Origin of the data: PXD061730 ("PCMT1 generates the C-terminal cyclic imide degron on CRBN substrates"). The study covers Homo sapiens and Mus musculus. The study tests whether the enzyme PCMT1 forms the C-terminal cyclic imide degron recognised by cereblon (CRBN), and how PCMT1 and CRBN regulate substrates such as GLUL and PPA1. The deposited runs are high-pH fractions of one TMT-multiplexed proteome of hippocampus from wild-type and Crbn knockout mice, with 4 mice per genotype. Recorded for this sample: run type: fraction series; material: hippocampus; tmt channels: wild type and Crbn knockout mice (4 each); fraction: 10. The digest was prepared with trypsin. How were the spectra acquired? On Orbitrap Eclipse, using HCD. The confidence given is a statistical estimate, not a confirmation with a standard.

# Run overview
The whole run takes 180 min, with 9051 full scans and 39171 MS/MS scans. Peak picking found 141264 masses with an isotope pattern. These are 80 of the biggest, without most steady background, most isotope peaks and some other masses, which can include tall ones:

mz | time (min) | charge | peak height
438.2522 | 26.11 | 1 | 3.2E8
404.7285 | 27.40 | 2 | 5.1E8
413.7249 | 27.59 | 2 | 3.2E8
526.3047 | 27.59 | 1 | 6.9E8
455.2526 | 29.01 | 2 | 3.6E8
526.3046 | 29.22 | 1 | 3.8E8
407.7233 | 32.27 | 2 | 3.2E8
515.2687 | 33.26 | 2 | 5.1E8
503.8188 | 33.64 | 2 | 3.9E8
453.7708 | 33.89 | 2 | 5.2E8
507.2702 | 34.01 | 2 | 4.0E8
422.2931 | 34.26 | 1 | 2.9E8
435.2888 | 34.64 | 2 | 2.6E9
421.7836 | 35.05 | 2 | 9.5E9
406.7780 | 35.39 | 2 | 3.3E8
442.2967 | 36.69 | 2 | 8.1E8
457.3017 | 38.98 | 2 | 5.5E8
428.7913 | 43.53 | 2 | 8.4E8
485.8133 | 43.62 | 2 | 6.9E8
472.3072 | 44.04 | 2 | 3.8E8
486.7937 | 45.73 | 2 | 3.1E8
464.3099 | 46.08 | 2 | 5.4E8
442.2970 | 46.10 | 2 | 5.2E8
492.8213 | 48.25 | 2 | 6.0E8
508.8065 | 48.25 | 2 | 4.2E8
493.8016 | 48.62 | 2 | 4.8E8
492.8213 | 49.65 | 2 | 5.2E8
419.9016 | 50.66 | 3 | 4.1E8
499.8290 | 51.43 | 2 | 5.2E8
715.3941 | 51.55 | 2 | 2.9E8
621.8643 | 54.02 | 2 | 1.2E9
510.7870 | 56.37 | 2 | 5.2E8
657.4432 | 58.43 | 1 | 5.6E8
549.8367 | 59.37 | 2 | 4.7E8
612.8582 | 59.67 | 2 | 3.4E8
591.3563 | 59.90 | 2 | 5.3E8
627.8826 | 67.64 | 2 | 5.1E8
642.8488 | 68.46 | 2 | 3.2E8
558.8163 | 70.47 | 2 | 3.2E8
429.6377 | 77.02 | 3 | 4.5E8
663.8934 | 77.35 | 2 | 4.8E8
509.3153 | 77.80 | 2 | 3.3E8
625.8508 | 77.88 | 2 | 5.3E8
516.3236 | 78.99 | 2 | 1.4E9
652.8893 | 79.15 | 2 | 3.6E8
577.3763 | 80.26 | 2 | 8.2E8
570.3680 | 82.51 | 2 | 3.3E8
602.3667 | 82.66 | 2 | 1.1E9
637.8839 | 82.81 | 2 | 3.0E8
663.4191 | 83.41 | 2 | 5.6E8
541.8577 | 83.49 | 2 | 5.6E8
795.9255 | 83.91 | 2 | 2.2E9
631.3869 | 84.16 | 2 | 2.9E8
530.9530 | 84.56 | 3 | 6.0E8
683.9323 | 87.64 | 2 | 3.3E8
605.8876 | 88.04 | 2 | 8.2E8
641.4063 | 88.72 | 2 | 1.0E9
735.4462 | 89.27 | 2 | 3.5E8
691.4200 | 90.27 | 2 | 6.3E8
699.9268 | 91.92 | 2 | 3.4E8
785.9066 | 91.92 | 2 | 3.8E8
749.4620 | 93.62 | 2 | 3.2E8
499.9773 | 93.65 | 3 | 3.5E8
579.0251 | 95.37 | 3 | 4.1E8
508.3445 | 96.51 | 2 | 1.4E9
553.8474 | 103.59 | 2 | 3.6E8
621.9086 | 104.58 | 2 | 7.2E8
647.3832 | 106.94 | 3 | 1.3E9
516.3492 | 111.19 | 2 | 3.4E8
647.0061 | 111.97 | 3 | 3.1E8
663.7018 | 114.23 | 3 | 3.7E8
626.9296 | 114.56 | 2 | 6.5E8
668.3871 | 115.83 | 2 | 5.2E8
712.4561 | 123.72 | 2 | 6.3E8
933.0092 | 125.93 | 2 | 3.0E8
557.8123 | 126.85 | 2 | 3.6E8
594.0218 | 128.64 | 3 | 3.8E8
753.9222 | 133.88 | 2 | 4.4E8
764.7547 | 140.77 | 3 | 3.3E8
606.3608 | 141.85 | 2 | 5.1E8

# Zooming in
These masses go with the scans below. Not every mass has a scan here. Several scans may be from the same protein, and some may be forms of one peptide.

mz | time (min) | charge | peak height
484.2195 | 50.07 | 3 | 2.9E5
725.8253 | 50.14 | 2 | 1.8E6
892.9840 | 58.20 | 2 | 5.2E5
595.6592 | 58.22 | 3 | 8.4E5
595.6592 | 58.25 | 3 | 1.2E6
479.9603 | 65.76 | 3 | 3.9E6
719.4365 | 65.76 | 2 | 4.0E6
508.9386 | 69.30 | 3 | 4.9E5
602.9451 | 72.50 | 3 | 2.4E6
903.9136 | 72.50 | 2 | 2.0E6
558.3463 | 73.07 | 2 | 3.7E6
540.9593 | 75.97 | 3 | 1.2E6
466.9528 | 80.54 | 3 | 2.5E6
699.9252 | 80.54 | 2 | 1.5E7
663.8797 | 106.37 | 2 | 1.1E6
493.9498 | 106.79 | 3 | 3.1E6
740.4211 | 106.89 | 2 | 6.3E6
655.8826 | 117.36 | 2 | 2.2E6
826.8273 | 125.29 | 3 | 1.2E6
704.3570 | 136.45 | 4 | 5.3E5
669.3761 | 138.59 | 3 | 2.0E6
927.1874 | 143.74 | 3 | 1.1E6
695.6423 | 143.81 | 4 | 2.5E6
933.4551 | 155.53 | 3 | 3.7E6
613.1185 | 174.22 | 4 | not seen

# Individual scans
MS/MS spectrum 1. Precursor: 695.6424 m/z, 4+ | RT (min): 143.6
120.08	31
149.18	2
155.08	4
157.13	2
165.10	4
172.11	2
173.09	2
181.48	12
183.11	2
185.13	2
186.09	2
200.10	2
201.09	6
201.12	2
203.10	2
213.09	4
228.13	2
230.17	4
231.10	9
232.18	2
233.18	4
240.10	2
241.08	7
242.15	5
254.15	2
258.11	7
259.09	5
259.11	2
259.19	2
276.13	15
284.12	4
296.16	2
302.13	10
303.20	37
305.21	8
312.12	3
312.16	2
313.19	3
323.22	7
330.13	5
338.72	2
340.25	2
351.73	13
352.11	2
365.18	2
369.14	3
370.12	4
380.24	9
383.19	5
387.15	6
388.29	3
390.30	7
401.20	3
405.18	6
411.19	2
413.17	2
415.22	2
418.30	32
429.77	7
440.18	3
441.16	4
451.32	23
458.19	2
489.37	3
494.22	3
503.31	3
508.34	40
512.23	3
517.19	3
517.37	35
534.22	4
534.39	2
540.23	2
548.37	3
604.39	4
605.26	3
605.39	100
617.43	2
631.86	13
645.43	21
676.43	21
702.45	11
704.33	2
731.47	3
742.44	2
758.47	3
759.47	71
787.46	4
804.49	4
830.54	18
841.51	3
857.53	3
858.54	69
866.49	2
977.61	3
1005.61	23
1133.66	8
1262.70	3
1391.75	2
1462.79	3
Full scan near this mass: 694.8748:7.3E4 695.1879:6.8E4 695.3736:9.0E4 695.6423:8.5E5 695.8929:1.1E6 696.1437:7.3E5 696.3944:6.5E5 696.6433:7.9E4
Ions assigned: 605.39 (y(3)) | 759.47 (b(5)) | 858.54 (b(6)) | 508.34 (y(2)) | 303.20 (y(3)^2) | 517.37 (b(2)) | 418.30 (b(1)) | 120.08 (Imm-F) | 451.32 (y(1)) | 1005.61 (b(7)) | 645.43 (b(3)) | 676.43 (y(4)) | 830.54 (a(6)) | 276.13 (internal-FQ) | 702.45 (b(4)) | 302.13 (internal-TEA) | 231.10 (internal-TE) | 1133.66 (b(8)) | 305.21 (intact tag) | 258.11 (internal-QE) | 390.30 (a(1)) | 241.08 (internal-EE-18) | 405.18 (internal-FQE) | 387.15 (internal-QEE) | 201.09 (internal-EA) | 242.15 (internal-LQ) | 330.13 (internal-EEA) | 259.09 (internal-EE) | 155.08 (internal-PG) | 804.49 (y(5)) | 213.09 (internal-TE-18) | 284.12 (internal-TEA-18) | 787.46 (y(5)-17) | 534.22 (internal-FQEE) | 313.19 (internal-ALQ) | 312.12 (internal-EEA-18) | 369.14 (internal-QEE-18) | 401.20 (internal-EAVT) | 841.51 (b(6)-17) | 731.47 (a(5)) | 489.37 (a(2)) | 1262.70 (b(9)) | 1462.79 (b(11)) | 977.61 (a(7)) | 172.11 (internal-QA-28) | 240.10 (internal-QE-18) | 185.13 (internal-AL) | 157.13 (internal-AL-28) | 1391.75 (b(10)) | 201.12 (internal-VT) | 458.19 (internal-QEEA) | 200.10 (internal-QA) | 742.44 (b(5)-17) | 338.72 (y(4)^2) | 228.13 (internal-VQ) | 183.11 (internal-VT-18) | 415.22 (internal-TEAL) | 617.43 (a(3)) | 186.09 (internal-QG) | 203.10 (internal-TE-28) | 173.09 (internal-EA-28)
Sequences that fit:
#1 (tmtpro)-LVQGGVFQEEAVTEALQAPGK(tmtpro) | 99%
From: 5-oxoprolinase (Oplah, Q8K010)

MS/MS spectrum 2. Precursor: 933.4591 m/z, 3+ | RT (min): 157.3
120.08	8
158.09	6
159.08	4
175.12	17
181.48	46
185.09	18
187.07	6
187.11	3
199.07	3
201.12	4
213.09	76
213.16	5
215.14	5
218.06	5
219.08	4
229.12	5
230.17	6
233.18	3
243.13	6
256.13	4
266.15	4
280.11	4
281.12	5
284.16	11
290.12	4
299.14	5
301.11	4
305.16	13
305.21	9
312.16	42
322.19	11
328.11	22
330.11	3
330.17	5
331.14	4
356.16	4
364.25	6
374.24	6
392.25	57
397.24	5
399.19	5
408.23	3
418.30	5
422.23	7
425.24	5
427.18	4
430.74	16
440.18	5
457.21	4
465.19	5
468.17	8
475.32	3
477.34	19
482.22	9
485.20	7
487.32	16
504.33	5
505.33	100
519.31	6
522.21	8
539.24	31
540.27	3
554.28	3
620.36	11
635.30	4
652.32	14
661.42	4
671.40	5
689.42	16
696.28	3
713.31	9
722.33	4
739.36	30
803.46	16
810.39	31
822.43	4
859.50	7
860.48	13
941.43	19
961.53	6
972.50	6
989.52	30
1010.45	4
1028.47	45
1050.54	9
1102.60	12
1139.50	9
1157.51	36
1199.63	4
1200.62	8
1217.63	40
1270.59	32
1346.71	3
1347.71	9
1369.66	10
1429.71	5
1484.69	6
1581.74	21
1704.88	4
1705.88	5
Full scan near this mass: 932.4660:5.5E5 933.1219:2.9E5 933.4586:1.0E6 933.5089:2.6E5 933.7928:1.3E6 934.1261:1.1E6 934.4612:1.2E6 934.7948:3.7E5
Ions assigned: 505.33 (b(2)) | 213.09 (internal-DP) | 392.25 (b(1)) | 1028.47 (y(9)) | 312.16 (internal-PDV) | 1217.63 (b(9)) | 1157.51 (y(10)) | 1270.59 (y(11)) | 810.39 (y(7)) | 539.24 (y(4)) | 739.36 (y(6)) | 989.52 (b(7)) | 328.11 (internal-DPD) | 1581.74 (y(14)) | 941.43 (y(8)) | 477.34 (a(2)) | 185.09 (internal-PS) | 175.12 (y(1)) | 487.32 (b(2)-18) | 689.42 (b(4)) | 803.46 (b(5)) | 652.32 (y(5)) | 860.48 (b(6)) | 305.16 (y(2)-17) | 1102.60 (b(8)) | 322.19 (y(2)) | 1369.66 (y(12)) | 305.21 (intact tag) | 482.22 (y(3)) | 1139.50 (y(10)-18) | 522.21 (y(4)-17) | 120.08 (Imm-F) | 485.20 (internal-PSNGE) | 961.53 (a(7)) | 1484.69 (y(13)) | 972.50 (b(7)-17) | 364.25 (a(1)) | 158.09 (y(1)-17) | 243.13 (internal-EL) | 187.07 (internal-GE) | 425.24 (internal-PDVL) | 671.40 (b(4)-18) | 465.19 (y(3)-17) | 330.17 (internal-LES) | 218.06 (internal-GC(cam)) | 215.14 (internal-EL-28) | 229.12 (internal-LD) | 281.12 (internal-PSN-18) | 299.14 (internal-PSN) | 1429.71 (b(11)) | 213.16 (internal-VL) | 1199.63 (b(9)-18) | 159.08 (internal-AS) | 201.12 (internal-SL) | 722.33 (y(6)-17) | 356.16 (internal-PSNG) | 219.08 (internal-SM) | 1010.45 (y(9)-18) | 661.42 (a(4)) | 301.11 (internal-NGE) | 331.14 (internal-LGC(cam)) | 290.12 (internal-SMA) | 427.18 (internal-DPDV) | 635.30 (y(5)-17) | 554.28 (internal-PDVLE)
Sequences that fit:
#1 (tmtpro)-SLPSNGELDPDVLESMASLGC(cam)FR | 99%
From: Serine/threonine-protein kinase BRSK1 (Brsk1, Q5RJI5)

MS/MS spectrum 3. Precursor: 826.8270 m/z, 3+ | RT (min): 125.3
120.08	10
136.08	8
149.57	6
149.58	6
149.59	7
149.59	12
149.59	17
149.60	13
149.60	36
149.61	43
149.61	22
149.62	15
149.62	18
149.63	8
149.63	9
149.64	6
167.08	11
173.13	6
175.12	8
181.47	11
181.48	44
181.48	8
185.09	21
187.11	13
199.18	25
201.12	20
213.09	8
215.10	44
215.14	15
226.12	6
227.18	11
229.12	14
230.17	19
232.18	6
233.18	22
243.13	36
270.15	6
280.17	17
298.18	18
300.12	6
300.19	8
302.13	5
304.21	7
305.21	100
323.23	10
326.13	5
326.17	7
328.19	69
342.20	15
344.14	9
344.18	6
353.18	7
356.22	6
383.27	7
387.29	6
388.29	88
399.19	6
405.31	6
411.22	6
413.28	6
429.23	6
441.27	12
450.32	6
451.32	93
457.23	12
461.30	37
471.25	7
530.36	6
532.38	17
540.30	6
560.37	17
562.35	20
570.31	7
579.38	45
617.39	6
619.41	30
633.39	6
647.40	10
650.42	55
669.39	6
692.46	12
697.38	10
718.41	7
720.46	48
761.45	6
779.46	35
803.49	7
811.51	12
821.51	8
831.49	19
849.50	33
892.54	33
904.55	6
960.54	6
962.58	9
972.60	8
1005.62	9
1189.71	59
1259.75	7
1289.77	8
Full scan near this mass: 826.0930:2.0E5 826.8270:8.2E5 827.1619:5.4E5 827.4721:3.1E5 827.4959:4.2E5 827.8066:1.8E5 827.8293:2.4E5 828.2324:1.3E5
Ions assigned: 305.21 (intact tag) | 451.32 (y(1)) | 328.19 (b(3)) | 1189.71 (y(8)) | 650.42 (y(3)) | 720.46 (internal-TSVK(tmtpro)) | 579.38 (y(2)) | 215.10 (b(2)) | 779.46 (y(4)) | 892.54 (y(5)) | 619.41 (internal-SVK(tmtpro)) | 562.35 (y(2)-17) | 298.18 (internal-PSI) | 280.17 (internal-PSI-18) | 342.20 (internal-DII) | 187.11 (a(2)) | 811.51 (y(9)^2) | 441.27 (b(4)) | 1005.62 (y(6)) | 300.19 (a(3)) | 1289.77 (b(9)) | 471.25 (internal-DIIE) | 326.17 (internal-IET-18) | 570.31 (b(5)) | 540.30 (internal-PSILE) | 761.45 (y(4)-18) | 344.18 (internal-IET) | 356.22 (internal-IIE) | 633.39 (y(3)-17) | 413.28 (a(4)) | 617.39 (internal-K(tmtpro)PS)
Sequences that fit:
#1 VDIIETSVK(tmtpro)PSILEAQK(tmtpro) | 99%
From: Elongator complex protein 1 (Elp1, Q7TT37)

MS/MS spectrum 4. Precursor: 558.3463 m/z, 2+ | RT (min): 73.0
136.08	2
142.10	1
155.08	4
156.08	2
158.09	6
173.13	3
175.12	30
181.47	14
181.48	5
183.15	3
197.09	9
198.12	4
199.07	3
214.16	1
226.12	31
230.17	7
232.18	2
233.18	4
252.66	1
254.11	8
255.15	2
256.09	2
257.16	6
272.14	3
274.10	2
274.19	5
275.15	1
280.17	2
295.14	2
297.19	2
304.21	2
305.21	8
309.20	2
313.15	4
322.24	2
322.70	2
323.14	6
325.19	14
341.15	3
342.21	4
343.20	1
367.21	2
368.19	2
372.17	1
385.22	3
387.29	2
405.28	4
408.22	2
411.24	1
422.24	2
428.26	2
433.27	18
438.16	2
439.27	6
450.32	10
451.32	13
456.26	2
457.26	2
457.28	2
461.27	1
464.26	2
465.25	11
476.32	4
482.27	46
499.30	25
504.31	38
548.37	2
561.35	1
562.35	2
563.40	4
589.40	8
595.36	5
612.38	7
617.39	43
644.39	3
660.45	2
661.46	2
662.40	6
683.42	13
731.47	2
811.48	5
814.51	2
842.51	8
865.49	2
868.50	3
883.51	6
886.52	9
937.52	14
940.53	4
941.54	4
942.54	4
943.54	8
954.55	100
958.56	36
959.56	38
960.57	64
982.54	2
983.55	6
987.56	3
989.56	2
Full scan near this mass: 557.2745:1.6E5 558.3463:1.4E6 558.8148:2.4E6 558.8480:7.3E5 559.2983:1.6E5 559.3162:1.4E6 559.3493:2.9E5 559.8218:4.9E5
Ions assigned: 482.27 (y(4)-17) | 617.39 (b(3)) | 504.31 (b(2)) | 175.12 (y(1)) | 499.30 (y(4)) | 433.27 (b(1)) | 325.19 (internal-PQV) | 683.42 (y(6)) | 589.40 (a(3)) | 842.51 (b(5)) | 305.21 (intact tag) | 612.38 (y(5)) | 257.16 (y(2)-17) | 158.09 (y(1)-17) | 274.19 (y(2)) | 595.36 (y(5)-17) | 405.28 (a(1)) | 342.21 (y(6)^2) | 476.32 (a(2)) | 385.22 (y(3)-17) | 814.51 (a(5))
Sequences that fit:
#1 (tmtpro)-QALPQVR | 99%
From: Copine-1 (Cpne1, Q8C166)

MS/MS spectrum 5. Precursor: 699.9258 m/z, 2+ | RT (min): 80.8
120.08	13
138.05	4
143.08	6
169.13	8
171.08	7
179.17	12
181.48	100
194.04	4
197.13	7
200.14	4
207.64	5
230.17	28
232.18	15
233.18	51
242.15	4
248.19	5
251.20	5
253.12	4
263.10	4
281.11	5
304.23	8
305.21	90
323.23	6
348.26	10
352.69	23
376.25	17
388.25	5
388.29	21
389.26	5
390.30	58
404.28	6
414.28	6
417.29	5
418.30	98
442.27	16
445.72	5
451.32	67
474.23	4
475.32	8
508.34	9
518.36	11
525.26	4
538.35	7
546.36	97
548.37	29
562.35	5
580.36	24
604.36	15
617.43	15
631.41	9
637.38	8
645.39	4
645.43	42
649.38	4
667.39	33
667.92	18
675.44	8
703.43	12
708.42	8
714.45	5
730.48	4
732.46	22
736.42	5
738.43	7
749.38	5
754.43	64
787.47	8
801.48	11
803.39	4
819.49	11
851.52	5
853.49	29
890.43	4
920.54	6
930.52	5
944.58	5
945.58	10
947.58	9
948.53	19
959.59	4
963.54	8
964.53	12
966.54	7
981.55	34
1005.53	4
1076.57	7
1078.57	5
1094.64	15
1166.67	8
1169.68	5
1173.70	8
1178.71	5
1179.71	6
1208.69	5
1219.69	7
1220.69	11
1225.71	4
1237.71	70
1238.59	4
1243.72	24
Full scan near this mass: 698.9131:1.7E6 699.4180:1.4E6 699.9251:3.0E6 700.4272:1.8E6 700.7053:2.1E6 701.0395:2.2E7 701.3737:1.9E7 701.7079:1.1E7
Ions assigned: 418.30 (b(1)) | 546.36 (b(2)) | 305.21 (intact tag) | 451.32 (y(1)) | 754.43 (y(4)) | 390.30 (a(1)) | 645.43 (b(3)) | 981.55 (y(6)) | 667.39 (y(3)) | 853.49 (y(5)) | 580.36 (y(2)) | 732.46 (b(4)) | 948.53 (b(6)) | 617.43 (a(3)) | 964.53 (y(6)-17) | 518.36 (a(2)) | 801.48 (b(5)-18) | 819.49 (b(5)) | 963.54 (y(6)-18) | 920.54 (a(6)) | 714.45 (b(4)-18) | 736.42 (y(4)-18) | 562.35 (y(2)-18) | 930.52 (b(6)-18) | 649.38 (y(3)-18)
Sequences that fit:
#1 (tmtpro)-IQVSSEK(tmtpro) | 99%
From: Cell cycle and apoptosis regulator protein 2 (Ccar2, Q8VDP4)

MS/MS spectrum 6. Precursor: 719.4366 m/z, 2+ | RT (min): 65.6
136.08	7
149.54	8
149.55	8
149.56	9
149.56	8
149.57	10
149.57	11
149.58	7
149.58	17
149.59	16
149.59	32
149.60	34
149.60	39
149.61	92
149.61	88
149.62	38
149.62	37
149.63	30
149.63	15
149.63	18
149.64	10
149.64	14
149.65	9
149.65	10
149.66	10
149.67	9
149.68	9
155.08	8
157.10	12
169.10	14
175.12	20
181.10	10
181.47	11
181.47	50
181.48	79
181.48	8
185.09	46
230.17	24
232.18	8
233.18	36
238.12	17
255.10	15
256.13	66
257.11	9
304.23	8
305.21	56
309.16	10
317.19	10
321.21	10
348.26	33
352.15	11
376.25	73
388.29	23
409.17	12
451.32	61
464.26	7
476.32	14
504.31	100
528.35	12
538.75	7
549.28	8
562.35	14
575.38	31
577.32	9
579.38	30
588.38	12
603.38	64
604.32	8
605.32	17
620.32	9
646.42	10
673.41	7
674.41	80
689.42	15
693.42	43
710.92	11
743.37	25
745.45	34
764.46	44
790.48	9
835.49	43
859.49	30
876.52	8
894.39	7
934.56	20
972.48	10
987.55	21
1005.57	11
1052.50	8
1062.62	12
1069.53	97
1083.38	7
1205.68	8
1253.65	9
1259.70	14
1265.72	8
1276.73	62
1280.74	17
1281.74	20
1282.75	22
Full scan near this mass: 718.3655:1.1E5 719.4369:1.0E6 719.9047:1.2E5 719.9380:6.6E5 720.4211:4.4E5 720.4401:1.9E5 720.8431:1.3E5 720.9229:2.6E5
Ions assigned: 504.31 (b(2)) | 674.41 (b(4)) | 376.25 (b(1)) | 603.38 (b(3)) | 451.32 (y(1)) | 305.21 (intact tag) | 764.46 (y(4)) | 693.42 (y(3)) | 835.49 (y(5)) | 745.45 (b(5)) | 348.26 (a(1)) | 575.38 (a(3)) | 859.49 (b(6)) | 579.38 (y(2)) | 987.55 (b(7)) | 934.56 (y(6)) | 476.32 (a(2)) | 562.35 (y(2)-17) | 1062.62 (y(7)) | 710.92 (prec-17^2) | 646.42 (a(4))
Sequences that fit:
#1 (tmtpro)-AQVAANQK(tmtpro) | 99%
From: 5-oxoprolinase (Oplah, Q8K010)

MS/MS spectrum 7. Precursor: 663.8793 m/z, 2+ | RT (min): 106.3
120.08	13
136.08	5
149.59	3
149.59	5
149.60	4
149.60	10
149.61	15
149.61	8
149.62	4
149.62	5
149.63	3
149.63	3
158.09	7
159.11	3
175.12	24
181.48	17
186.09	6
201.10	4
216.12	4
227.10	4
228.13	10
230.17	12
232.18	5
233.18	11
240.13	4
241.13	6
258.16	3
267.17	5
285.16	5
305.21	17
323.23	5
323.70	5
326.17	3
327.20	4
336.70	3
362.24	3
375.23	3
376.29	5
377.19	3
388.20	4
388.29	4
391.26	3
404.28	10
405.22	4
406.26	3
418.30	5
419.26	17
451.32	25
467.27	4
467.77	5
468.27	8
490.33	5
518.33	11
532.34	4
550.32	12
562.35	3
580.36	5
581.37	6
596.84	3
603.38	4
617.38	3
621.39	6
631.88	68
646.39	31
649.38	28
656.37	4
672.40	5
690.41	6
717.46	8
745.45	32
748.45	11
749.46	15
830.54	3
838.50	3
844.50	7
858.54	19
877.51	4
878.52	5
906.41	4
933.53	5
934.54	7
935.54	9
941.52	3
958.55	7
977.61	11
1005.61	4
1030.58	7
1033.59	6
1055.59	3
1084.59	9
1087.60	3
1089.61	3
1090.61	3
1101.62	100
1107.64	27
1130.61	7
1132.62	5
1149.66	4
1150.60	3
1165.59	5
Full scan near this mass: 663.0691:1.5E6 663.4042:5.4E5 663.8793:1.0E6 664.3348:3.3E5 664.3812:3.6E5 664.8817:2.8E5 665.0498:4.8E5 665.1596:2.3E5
Ions assigned: 631.88 (prec-64^2) | 745.45 (b(4)) | 646.39 (b(3)) | 175.12 (y(1)) | 858.54 (b(5)) | 419.26 (b(1)) | 305.21 (intact tag) | 120.08 (Imm-F) | 518.33 (b(2)) | 977.61 (a(6)) | 717.46 (a(4)) | 158.09 (y(1)-17) | 844.50 (y(7)-64) | 490.33 (a(2)) | 405.22 (y(6)^2) | 1005.61 (b(6)) | 617.38 (y(5)-64) | 391.26 (a(1)) | 830.54 (a(5)) | 258.16 (y(2)-64)
Sequences that fit:
#1 (tmtpro)-NVQVLFM(ox)R | 99%
From: 5-oxoprolinase (Oplah, Q8K010)

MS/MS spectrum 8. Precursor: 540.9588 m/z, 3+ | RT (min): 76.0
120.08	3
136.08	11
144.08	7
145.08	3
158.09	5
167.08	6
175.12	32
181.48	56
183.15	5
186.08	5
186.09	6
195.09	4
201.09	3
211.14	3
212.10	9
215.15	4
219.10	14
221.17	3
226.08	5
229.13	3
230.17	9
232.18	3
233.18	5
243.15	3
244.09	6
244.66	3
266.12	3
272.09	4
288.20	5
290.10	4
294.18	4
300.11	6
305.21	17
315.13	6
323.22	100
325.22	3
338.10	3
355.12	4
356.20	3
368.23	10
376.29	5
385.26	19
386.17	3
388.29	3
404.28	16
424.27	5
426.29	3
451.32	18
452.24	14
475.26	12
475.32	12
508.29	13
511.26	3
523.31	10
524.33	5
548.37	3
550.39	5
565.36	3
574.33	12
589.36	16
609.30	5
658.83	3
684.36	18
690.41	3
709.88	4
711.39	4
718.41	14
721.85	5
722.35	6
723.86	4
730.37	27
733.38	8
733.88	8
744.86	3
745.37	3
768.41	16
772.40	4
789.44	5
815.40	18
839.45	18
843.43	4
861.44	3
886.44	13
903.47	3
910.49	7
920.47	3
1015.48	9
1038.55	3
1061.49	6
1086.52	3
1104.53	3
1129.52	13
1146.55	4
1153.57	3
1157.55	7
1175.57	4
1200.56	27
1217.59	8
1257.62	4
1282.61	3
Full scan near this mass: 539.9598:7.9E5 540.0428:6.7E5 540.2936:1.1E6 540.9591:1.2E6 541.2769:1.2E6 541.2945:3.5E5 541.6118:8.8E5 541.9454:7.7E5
Ions assigned: 175.12 (y(1)) | 1200.56 (y(10)-17) | 385.26 (y(3)) | 684.36 (y(5)-17) | 815.40 (y(6)-17) | 305.21 (intact tag) | 589.36 (b(3)) | 404.28 (b(1)) | 452.24 (y(7)^2) | 718.41 (b(4)) | 1129.52 (y(9)-17) | 886.44 (y(7)-17) | 475.32 (b(2)) | 368.23 (y(3)-17) | 1015.48 (y(8)-17) | 1217.59 (y(10)) | 315.13 (internal-ANE) | 524.33 (y(4)-17) | 288.20 (y(2)) | 609.30 (y(10)^2) | 376.29 (a(1)) | 158.09 (y(1)-17) | 789.44 (b(5)) | 1146.55 (y(9)) | 903.47 (y(7)) | 920.47 (b(6)) | 658.83 (b(9)-17^2) | 690.41 (a(4)) | 386.17 (internal-ANEA)
Sequences that fit:
#1 (tmtpro)-VANEAMC(cam)RPIR | 99%
From: 5-oxoprolinase (Oplah, Q8K010)

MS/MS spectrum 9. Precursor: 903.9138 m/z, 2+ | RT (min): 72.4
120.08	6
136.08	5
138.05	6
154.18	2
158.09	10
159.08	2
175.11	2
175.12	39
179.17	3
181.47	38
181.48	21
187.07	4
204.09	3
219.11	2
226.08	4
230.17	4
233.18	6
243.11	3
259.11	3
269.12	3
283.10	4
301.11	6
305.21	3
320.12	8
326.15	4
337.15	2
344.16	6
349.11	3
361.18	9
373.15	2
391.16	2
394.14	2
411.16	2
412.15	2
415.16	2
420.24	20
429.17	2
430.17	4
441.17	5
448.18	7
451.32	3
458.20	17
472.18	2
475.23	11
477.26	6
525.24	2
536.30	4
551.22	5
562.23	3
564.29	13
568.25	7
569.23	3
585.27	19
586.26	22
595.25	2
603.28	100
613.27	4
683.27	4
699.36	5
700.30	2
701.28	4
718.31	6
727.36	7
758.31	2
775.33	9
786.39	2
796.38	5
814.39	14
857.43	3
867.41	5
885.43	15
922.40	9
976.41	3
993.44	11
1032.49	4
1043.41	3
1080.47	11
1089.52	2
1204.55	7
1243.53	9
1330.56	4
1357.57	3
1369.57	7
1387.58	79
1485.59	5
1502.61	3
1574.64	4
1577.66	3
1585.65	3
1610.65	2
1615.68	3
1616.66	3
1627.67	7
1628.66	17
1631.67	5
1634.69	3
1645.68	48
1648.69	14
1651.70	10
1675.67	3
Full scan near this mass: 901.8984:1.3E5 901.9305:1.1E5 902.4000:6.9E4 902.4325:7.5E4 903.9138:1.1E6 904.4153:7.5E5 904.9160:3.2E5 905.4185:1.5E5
Ions assigned: 603.28 (y(5)) | 1387.58 (y(13)) | 175.12 (y(1)) | 586.26 (y(5)-17) | 420.24 (b(1)) | 585.27 (y(5)-18) | 458.20 (y(4)-17) | 885.43 (b(6)) | 814.39 (b(5)) | 564.29 (b(3)) | 993.44 (y(9)) | 1080.47 (y(10)) | 475.23 (y(4)) | 158.09 (y(1)-17) | 1243.53 (y(11)) | 922.40 (y(8)) | 361.18 (y(3)) | 775.33 (y(7)) | 320.12 (internal-FGD) | 448.18 (internal-FGDQ) | 1204.55 (b(9)) | 727.36 (b(4)) | 1369.57 (y(13)-18) | 344.16 (y(3)-17) | 718.31 (y(6)) | 120.08 (Imm-F) | 477.26 (b(2)) | 301.11 (internal-GDQ) | 796.38 (b(5)-18) | 699.36 (a(4)) | 867.41 (b(6)-18) | 136.08 (Imm-Y) | 701.28 (y(6)-17) | 536.30 (a(3)) | 1032.49 (b(7)) | 1330.56 (y(12)) | 187.07 (internal-GE) | 613.27 (y(11)-18^2) | 243.11 (internal-QN) | 857.43 (a(6)) | 305.21 (intact tag) | 1615.68 (b(13)-17) | 976.41 (y(9)-17) | 391.16 (internal-AFGD) | 786.39 (a(5)) | 700.30 (y(6)-18) | 1089.52 (b(8)) | 159.08 (internal-SA) | 429.17 (internal-QNGE) | 758.31 (y(7)-17) | 415.16 (internal-GDQN) | 219.11 (internal-AF)
Sequences that fit:
#1 (tmtpro)-DGSYSAFGDQNGER | 99%
From: Murinoglobulin-1 (Mug1, P28665) (or a close relative)

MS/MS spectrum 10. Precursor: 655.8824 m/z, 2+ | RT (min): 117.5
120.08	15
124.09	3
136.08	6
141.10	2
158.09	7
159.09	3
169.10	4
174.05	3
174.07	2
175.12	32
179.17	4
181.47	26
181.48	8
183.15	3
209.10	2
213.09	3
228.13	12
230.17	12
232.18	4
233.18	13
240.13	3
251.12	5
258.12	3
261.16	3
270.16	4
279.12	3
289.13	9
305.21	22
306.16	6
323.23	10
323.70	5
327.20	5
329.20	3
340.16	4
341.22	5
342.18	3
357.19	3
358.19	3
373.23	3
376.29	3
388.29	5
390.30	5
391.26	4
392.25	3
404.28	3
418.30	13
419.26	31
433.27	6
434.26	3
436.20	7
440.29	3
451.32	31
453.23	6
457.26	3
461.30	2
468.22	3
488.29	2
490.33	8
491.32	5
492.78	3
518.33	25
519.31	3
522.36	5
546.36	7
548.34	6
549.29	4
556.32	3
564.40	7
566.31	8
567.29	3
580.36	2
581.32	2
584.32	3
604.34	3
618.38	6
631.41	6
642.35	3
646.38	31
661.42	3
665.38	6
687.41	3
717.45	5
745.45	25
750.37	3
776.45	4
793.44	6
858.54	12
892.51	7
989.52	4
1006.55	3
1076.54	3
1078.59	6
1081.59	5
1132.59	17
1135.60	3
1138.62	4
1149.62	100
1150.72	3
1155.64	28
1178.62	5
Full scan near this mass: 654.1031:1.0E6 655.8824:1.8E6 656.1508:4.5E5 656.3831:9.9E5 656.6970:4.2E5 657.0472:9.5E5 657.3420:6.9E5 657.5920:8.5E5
Against scan 7, this peptide measures about 15.99 Da lighter. The peaks in common include scan 7's b(1), b(2), b(3), b(4), b(5) and y(1).
Ions assigned: 175.12 (y(1)) | 646.38 (b(3)) | 419.26 (b(1)) | 518.33 (b(2)) | 745.45 (b(4)) | 305.21 (intact tag) | 120.08 (Imm-F) | 858.54 (b(5)) | 289.13 (y(2)-17) | 490.33 (a(2)) | 566.31 (y(4)) | 436.20 (y(3)-17) | 158.09 (y(1)-17) | 892.51 (y(7)) | 618.38 (a(3)) | 453.23 (y(3)) | 665.38 (y(5)) | 306.16 (y(2)) | 793.44 (y(6)) | 717.45 (a(4)) | 327.20 (internal-VQV) | 341.22 (internal-QVL) | 391.26 (a(1)) | 549.29 (y(4)-17) | 440.29 (internal-VQVL) | 488.29 (internal-QVLF)
Sequences that fit:
#1 (tmtpro)-NVQVLFMR | 99%
From: 5-oxoprolinase (Oplah, Q8K010)

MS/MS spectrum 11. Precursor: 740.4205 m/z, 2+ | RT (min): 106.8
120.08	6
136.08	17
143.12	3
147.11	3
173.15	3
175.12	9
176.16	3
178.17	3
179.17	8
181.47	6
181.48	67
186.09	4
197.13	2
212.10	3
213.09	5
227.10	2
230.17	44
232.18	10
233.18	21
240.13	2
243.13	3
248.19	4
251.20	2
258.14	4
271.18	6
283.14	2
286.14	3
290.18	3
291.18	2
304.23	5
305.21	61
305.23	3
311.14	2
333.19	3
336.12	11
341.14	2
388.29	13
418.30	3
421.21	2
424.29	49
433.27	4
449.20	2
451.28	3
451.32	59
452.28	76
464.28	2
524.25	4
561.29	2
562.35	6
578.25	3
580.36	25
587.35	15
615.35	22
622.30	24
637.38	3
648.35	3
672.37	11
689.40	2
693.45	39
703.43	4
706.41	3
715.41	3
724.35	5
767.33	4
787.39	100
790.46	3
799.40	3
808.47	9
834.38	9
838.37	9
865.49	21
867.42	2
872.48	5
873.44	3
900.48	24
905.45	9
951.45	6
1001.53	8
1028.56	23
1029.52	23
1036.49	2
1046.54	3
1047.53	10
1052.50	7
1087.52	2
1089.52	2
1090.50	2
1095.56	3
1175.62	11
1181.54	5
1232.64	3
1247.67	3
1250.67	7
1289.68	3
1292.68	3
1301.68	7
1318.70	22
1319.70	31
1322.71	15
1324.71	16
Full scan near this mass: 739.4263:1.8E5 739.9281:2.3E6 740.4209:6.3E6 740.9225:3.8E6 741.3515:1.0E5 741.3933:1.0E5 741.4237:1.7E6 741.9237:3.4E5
Ions assigned: 787.39 (b(4)) | 452.28 (b(1)) | 305.21 (intact tag) | 451.32 (y(1)) | 424.29 (a(1)) | 693.45 (y(3)) | 580.36 (y(2)) | 900.48 (b(5)) | 1029.52 (b(6)) | 1028.56 (y(6)) | 615.35 (b(2)) | 865.49 (y(5)) | 136.08 (Imm-Y) | 587.35 (a(2)) | 672.37 (b(3)) | 336.12 (internal-YGD) | 808.47 (y(4)) | 1001.53 (a(6)) | 562.35 (y(2)-18) | 120.08 (Imm-F) | 872.48 (a(5)) | 243.13 (internal-LE) | 790.46 (y(4)-18) | 286.14 (internal-GDL) | 449.20 (internal-YGDL)
Sequences that fit:
#1 (tmtpro)-FYGDLEK(tmtpro) | 99%
From: Calreticulin (Calr, P14211)

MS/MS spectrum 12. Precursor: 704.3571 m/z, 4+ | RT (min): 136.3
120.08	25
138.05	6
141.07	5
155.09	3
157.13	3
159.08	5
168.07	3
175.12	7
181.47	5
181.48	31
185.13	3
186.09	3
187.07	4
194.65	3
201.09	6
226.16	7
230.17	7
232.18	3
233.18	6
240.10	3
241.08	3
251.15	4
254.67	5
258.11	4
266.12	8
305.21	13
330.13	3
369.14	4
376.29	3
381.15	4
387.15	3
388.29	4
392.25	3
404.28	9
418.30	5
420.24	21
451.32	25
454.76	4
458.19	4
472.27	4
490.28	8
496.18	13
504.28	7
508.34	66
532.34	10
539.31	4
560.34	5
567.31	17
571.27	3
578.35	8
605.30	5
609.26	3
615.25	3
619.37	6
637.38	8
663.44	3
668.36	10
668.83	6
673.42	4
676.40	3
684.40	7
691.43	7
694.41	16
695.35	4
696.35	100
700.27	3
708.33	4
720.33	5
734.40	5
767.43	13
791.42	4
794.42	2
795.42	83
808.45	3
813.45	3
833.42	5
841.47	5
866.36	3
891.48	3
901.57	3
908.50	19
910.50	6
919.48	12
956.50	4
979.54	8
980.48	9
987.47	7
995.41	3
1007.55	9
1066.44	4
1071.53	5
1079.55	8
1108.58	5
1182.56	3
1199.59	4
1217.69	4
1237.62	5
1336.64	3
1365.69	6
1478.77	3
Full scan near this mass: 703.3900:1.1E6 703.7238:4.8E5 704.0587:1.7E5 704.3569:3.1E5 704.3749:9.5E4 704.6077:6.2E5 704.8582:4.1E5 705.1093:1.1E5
Ions assigned: 696.35 (b(3)) | 795.42 (b(4)) | 508.34 (y(2)) | 451.32 (y(1)) | 120.08 (Imm-F) | 420.24 (b(1)) | 908.50 (b(5)) | 567.31 (b(2)) | 694.41 (y(4)) | 496.18 (internal-HQDD) | 767.43 (a(4)) | 305.21 (intact tag) | 668.36 (a(3)) | 637.38 (y(3)) | 979.54 (b(6)) | 266.12 (internal-HQ) | 987.47 (b(14)^2) | 226.16 (y(1)^2) | 1365.69 (b(9)) | 619.37 (y(3)-18) | 668.83 (y(9)^2) | 201.09 (internal-AE) | 1071.53 (y(7)) | 159.08 (internal-GE-28) | 1108.58 (b(7)) | 254.67 (y(2)^2) | 841.47 (y(5)) | 1237.62 (b(8)) | 251.15 (internal-IH) | 1199.59 (y(8)) | 187.07 (internal-GE) | 458.19 (internal-AEEQ) | 956.50 (y(6)) | 539.31 (a(2)) | 381.15 (internal-HQD) | 258.11 (internal-EQ) | 369.14 (internal-EEQ-18) | 240.10 (internal-EQ-18) | 1336.64 (y(9)) | 1478.77 (b(10)) | 157.13 (internal-IA-28) | 330.13 (internal-AEE) | 392.25 (a(1)) | 185.13 (internal-IA) | 676.40 (y(4)-18) | 387.15 (internal-EEQ)
Sequences that fit:
#1 (tmtpro)-DFEVIAEEQIHQDDFGEGK(tmtpro) | 99%
From: Elongator complex protein 1 (Elp1, Q7TT37)

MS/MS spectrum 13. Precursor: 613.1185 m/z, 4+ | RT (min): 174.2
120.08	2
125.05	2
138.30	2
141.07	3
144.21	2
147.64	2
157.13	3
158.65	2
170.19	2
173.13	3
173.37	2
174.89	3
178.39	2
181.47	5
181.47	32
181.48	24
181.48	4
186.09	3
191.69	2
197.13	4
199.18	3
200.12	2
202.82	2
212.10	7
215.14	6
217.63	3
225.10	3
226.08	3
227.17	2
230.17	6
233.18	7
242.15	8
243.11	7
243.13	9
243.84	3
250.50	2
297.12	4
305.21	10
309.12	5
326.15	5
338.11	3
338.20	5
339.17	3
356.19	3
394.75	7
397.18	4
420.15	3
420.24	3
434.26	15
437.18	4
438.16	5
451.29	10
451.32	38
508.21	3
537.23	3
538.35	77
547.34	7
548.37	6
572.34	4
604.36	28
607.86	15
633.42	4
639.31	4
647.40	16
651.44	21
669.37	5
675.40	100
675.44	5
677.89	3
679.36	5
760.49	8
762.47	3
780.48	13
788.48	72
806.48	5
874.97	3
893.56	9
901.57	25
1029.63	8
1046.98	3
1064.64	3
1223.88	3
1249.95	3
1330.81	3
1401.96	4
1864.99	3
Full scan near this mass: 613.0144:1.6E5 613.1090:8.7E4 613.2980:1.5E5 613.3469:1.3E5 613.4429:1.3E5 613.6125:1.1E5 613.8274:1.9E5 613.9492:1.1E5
Ions assigned: 675.40 (b(4)) | 538.35 (y(2)) | 788.48 (b(5)) | 451.32 (y(1)) | 604.36 (b(3)) | 901.57 (b(6)) | 651.44 (y(3)) | 647.40 (a(4)) | 434.26 (b(1)) | 780.48 (y(4)) | 305.21 (intact tag) | 243.13 (internal-LE) | 893.56 (y(5)) | 760.49 (a(5)) | 1029.63 (b(7)) | 242.15 (internal-LQ) | 547.34 (b(2)) | 243.11 (internal-QN) | 215.14 (internal-LE-28) | 633.42 (y(3)-18) | 356.19 (internal-LQN) | 186.09 (internal-NA) | 762.47 (y(4)-18) | 199.18 (internal-IL-28) | 227.17 (internal-IL)
Sequences that fit:
#1 (tmtpro)-EIGAILQNAGTAILELSK(tmtpro) | 99%
From: Mediator of RNA polymerase II transcription subunit 11 (Med11, Q9D8C6)

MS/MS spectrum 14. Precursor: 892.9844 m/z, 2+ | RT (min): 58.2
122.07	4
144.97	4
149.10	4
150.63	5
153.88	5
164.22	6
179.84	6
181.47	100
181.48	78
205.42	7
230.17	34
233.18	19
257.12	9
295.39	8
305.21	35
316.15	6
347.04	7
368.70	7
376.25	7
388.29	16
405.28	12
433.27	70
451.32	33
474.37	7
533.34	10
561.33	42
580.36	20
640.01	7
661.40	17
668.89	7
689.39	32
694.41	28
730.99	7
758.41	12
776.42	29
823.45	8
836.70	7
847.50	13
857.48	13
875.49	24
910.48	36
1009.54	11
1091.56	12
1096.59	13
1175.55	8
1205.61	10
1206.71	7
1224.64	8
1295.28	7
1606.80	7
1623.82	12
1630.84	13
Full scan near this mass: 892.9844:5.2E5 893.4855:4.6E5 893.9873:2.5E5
Ions assigned: 433.27 (b(1)) | 561.33 (b(2)) | 910.48 (y(5)) | 305.21 (intact tag) | 451.32 (y(1)) | 689.39 (b(3)) | 776.42 (b(4)) | 694.41 (y(3)) | 875.49 (b(5)) | 580.36 (y(2)) | 661.40 (a(3)) | 857.48 (b(5)-18) | 847.50 (a(5)) | 1096.59 (y(7)) | 405.28 (a(1)) | 1091.56 (b(7)) | 758.41 (b(4)-18) | 1009.54 (y(6)) | 533.34 (a(2)) | 1205.61 (b(8)) | 257.12 (internal-QQ) | 823.45 (y(4)) | 1224.64 (y(8)) | 316.15 (internal-VSE)
Sequences that fit:
#1 (tmtpro)-QQQSVSENEK(tmtpro) | 99%
From: Apoptosis-stimulating of p53 protein 1 (Ppp1r13b, Q62415)

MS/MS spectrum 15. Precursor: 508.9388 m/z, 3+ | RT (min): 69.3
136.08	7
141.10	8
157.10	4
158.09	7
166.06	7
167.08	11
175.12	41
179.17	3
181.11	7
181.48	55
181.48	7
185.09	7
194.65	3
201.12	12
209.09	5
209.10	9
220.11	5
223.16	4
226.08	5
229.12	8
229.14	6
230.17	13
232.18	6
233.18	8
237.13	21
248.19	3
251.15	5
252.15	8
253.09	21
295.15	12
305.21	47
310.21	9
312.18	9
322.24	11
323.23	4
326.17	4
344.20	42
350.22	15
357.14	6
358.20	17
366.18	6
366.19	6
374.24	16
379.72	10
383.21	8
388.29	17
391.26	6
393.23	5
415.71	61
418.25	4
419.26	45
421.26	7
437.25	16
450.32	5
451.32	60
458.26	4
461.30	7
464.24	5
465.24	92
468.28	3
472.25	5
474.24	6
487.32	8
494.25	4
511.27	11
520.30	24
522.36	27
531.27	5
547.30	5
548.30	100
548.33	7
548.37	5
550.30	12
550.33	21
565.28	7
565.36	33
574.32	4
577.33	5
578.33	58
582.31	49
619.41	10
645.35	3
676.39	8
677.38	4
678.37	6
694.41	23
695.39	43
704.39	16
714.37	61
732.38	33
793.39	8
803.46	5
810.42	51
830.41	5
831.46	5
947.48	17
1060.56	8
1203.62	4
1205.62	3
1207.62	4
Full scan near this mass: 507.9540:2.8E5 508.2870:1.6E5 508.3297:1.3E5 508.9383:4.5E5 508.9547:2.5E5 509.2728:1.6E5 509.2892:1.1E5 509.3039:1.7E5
Ions assigned: 465.24 (b(1)) | 415.71 (b(4)^2) | 578.33 (b(2)) | 810.42 (y(7)) | 582.31 (y(5)) | 305.21 (intact tag) | 695.39 (y(6)) | 175.12 (y(1)) | 550.33 (a(2)) | 947.48 (y(8)) | 358.20 (b(3)^2) | 437.25 (a(1)) | 295.15 (y(2)-17) | 511.27 (y(4)) | 312.18 (y(2)) | 1060.56 (y(9)) | 383.21 (y(3)) | 793.39 (y(7)-17) | 565.28 (y(5)-17) | 158.09 (y(1)-17) | 366.19 (y(3)-17) | 474.24 (y(8)^2) | 678.37 (y(6)-17) | 366.18 (internal-LHD) | 830.41 (b(4)) | 472.25 (b(5)^2) | 494.25 (y(4)-17)
Sequences that fit:
#1 (tmtpro)-C(cam)LHDIAQAHR | 99%
From: Proline-rich AKT1 substrate 1 (Akt1s1, Q9D1F4)

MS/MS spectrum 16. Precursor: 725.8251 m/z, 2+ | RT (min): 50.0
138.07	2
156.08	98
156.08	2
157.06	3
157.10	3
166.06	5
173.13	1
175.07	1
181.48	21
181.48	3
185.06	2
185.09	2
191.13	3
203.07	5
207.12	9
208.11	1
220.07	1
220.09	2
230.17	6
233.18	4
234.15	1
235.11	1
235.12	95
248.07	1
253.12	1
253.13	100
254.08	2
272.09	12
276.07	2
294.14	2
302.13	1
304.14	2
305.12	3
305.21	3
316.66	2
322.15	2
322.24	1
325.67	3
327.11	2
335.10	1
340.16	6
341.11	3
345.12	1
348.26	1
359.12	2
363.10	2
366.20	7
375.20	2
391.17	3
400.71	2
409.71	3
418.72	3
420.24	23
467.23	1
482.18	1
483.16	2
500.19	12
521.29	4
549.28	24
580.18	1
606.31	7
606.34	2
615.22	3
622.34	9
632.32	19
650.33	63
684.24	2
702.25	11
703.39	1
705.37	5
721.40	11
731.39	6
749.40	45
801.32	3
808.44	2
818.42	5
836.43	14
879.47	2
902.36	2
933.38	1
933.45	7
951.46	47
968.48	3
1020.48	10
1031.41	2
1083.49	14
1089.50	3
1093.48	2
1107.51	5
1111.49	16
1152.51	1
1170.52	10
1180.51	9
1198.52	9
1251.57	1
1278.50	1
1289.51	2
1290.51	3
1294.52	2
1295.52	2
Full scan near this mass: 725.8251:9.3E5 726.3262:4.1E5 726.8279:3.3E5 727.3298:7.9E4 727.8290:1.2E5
Ions assigned: 253.13 (y(2)) | 156.08 (y(1)) | 235.12 (y(2)-18) | 650.33 (b(3)) | 951.46 (b(6)) | 749.40 (b(4)) | 549.28 (b(2)) | 420.24 (b(1)) | 632.32 (b(3)-18) | 1111.49 (b(7)) | 836.43 (b(5)) | 1083.49 (a(7)) | 500.19 (y(4)) | 702.25 (y(6)) | 721.40 (a(4)) | 1170.52 (a(8)) | 1198.52 (b(8)) | 622.34 (a(3)) | 1180.51 (b(8)-18) | 933.45 (b(6)-18) | 731.39 (b(4)-18) | 340.16 (y(3)) | 818.42 (b(5)-18) | 203.07 (internal-SD) | 521.29 (a(2)) | 305.21 (intact tag) | 615.22 (y(5)) | 157.10 (internal-SP-28) | 801.32 (y(7)) | 902.36 (y(8)) | 185.09 (internal-SP) | 138.07 (y(1)-18) | 327.11 (internal-C(cam)SP-18) | 363.10 (internal-SDC(cam)) | 322.15 (y(3)-18) | 684.24 (y(6)-18) | 1031.41 (y(9)) | 185.06 (internal-SD-18) | 1093.48 (b(7)-18) | 808.44 (a(5)) | 276.07 (internal-DC(cam)) | 345.12 (internal-C(cam)SP) | 220.07 (internal-C(cam)S-28) | 302.13 (internal-VSD) | 482.18 (y(4)-18) | 248.07 (internal-C(cam)S) | 175.07 (internal-SD-28)
Sequences that fit:
#1 (tmtpro)-DETVSDC(cam)SPH | 99%
From: F-actin-capping protein subunit beta (Capzb, P47757)

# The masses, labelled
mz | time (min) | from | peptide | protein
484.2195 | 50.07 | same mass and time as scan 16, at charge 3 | (tmtpro)-DETVSDC(cam)SPH | Capzb
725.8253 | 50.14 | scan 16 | (tmtpro)-DETVSDC(cam)SPH | Capzb
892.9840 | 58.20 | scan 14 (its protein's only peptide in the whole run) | (tmtpro)-QQQSVSENEK(tmtpro) | Ppp1r13b (rests on one peptide)
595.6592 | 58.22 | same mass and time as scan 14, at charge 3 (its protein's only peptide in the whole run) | (tmtpro)-QQQSVSENEK(tmtpro) | Ppp1r13b (rests on one peptide)
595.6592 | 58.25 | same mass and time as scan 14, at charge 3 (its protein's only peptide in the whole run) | (tmtpro)-QQQSVSENEK(tmtpro) | Ppp1r13b (rests on one peptide)
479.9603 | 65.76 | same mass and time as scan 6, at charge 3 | (tmtpro)-AQVAANQK(tmtpro) | Oplah
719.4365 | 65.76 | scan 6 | (tmtpro)-AQVAANQK(tmtpro) | Oplah
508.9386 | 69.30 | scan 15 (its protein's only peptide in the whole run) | (tmtpro)-C(cam)LHDIAQAHR | Akt1s1 (rests on one peptide)
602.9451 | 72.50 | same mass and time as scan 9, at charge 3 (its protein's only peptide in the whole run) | (tmtpro)-DGSYSAFGDQNGER | Mug1 (or a close relative) (rests on one peptide)
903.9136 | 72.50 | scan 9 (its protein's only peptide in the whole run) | (tmtpro)-DGSYSAFGDQNGER | Mug1 (or a close relative) (rests on one peptide)
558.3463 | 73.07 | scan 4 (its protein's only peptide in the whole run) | (tmtpro)-QALPQVR | Cpne1 (rests on one peptide)
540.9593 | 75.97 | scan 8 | (tmtpro)-VANEAMC(cam)RPIR | Oplah
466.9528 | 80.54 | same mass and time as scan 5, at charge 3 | (tmtpro)-IQVSSEK(tmtpro) | Ccar2
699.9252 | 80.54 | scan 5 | (tmtpro)-IQVSSEK(tmtpro) | Ccar2
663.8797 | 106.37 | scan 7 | (tmtpro)-NVQVLFM(ox)R | Oplah
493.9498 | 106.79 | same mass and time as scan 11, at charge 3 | (tmtpro)-FYGDLEK(tmtpro) | Calr
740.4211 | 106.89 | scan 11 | (tmtpro)-FYGDLEK(tmtpro) | Calr
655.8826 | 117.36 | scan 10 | (tmtpro)-NVQVLFMR | Oplah
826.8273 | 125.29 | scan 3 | VDIIETSVK(tmtpro)PSILEAQK(tmtpro) | Elp1
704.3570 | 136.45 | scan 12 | (tmtpro)-DFEVIAEEQIHQDDFGEGK(tmtpro) | Elp1
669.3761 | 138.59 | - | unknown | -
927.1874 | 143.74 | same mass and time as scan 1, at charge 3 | (tmtpro)-LVQGGVFQEEAVTEALQAPGK(tmtpro) | Oplah
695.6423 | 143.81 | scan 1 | (tmtpro)-LVQGGVFQEEAVTEALQAPGK(tmtpro) | Oplah
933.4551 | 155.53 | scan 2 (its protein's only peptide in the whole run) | (tmtpro)-SLPSNGELDPDVLESMASLGC(cam)FR | Brsk1 (rests on one peptide)
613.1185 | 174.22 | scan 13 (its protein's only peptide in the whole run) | (tmtpro)-EIGAILQNAGTAILELSK(tmtpro) | Med11 (rests on one peptide)

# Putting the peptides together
- Scans 1, 6, 7, 8 and 10: 4 peptides of 5-oxoprolinase (Oplah, Q8K010). These scans cover residues 262-269, 460-470, 886-906 and 925-932 of its 1288 residues.
- Scans 3 and 12: 2 peptides of Elongator complex protein 1 (Elp1, Q7TT37). These scans cover residues 139-157 and 1103-1119 of its 1333 residues.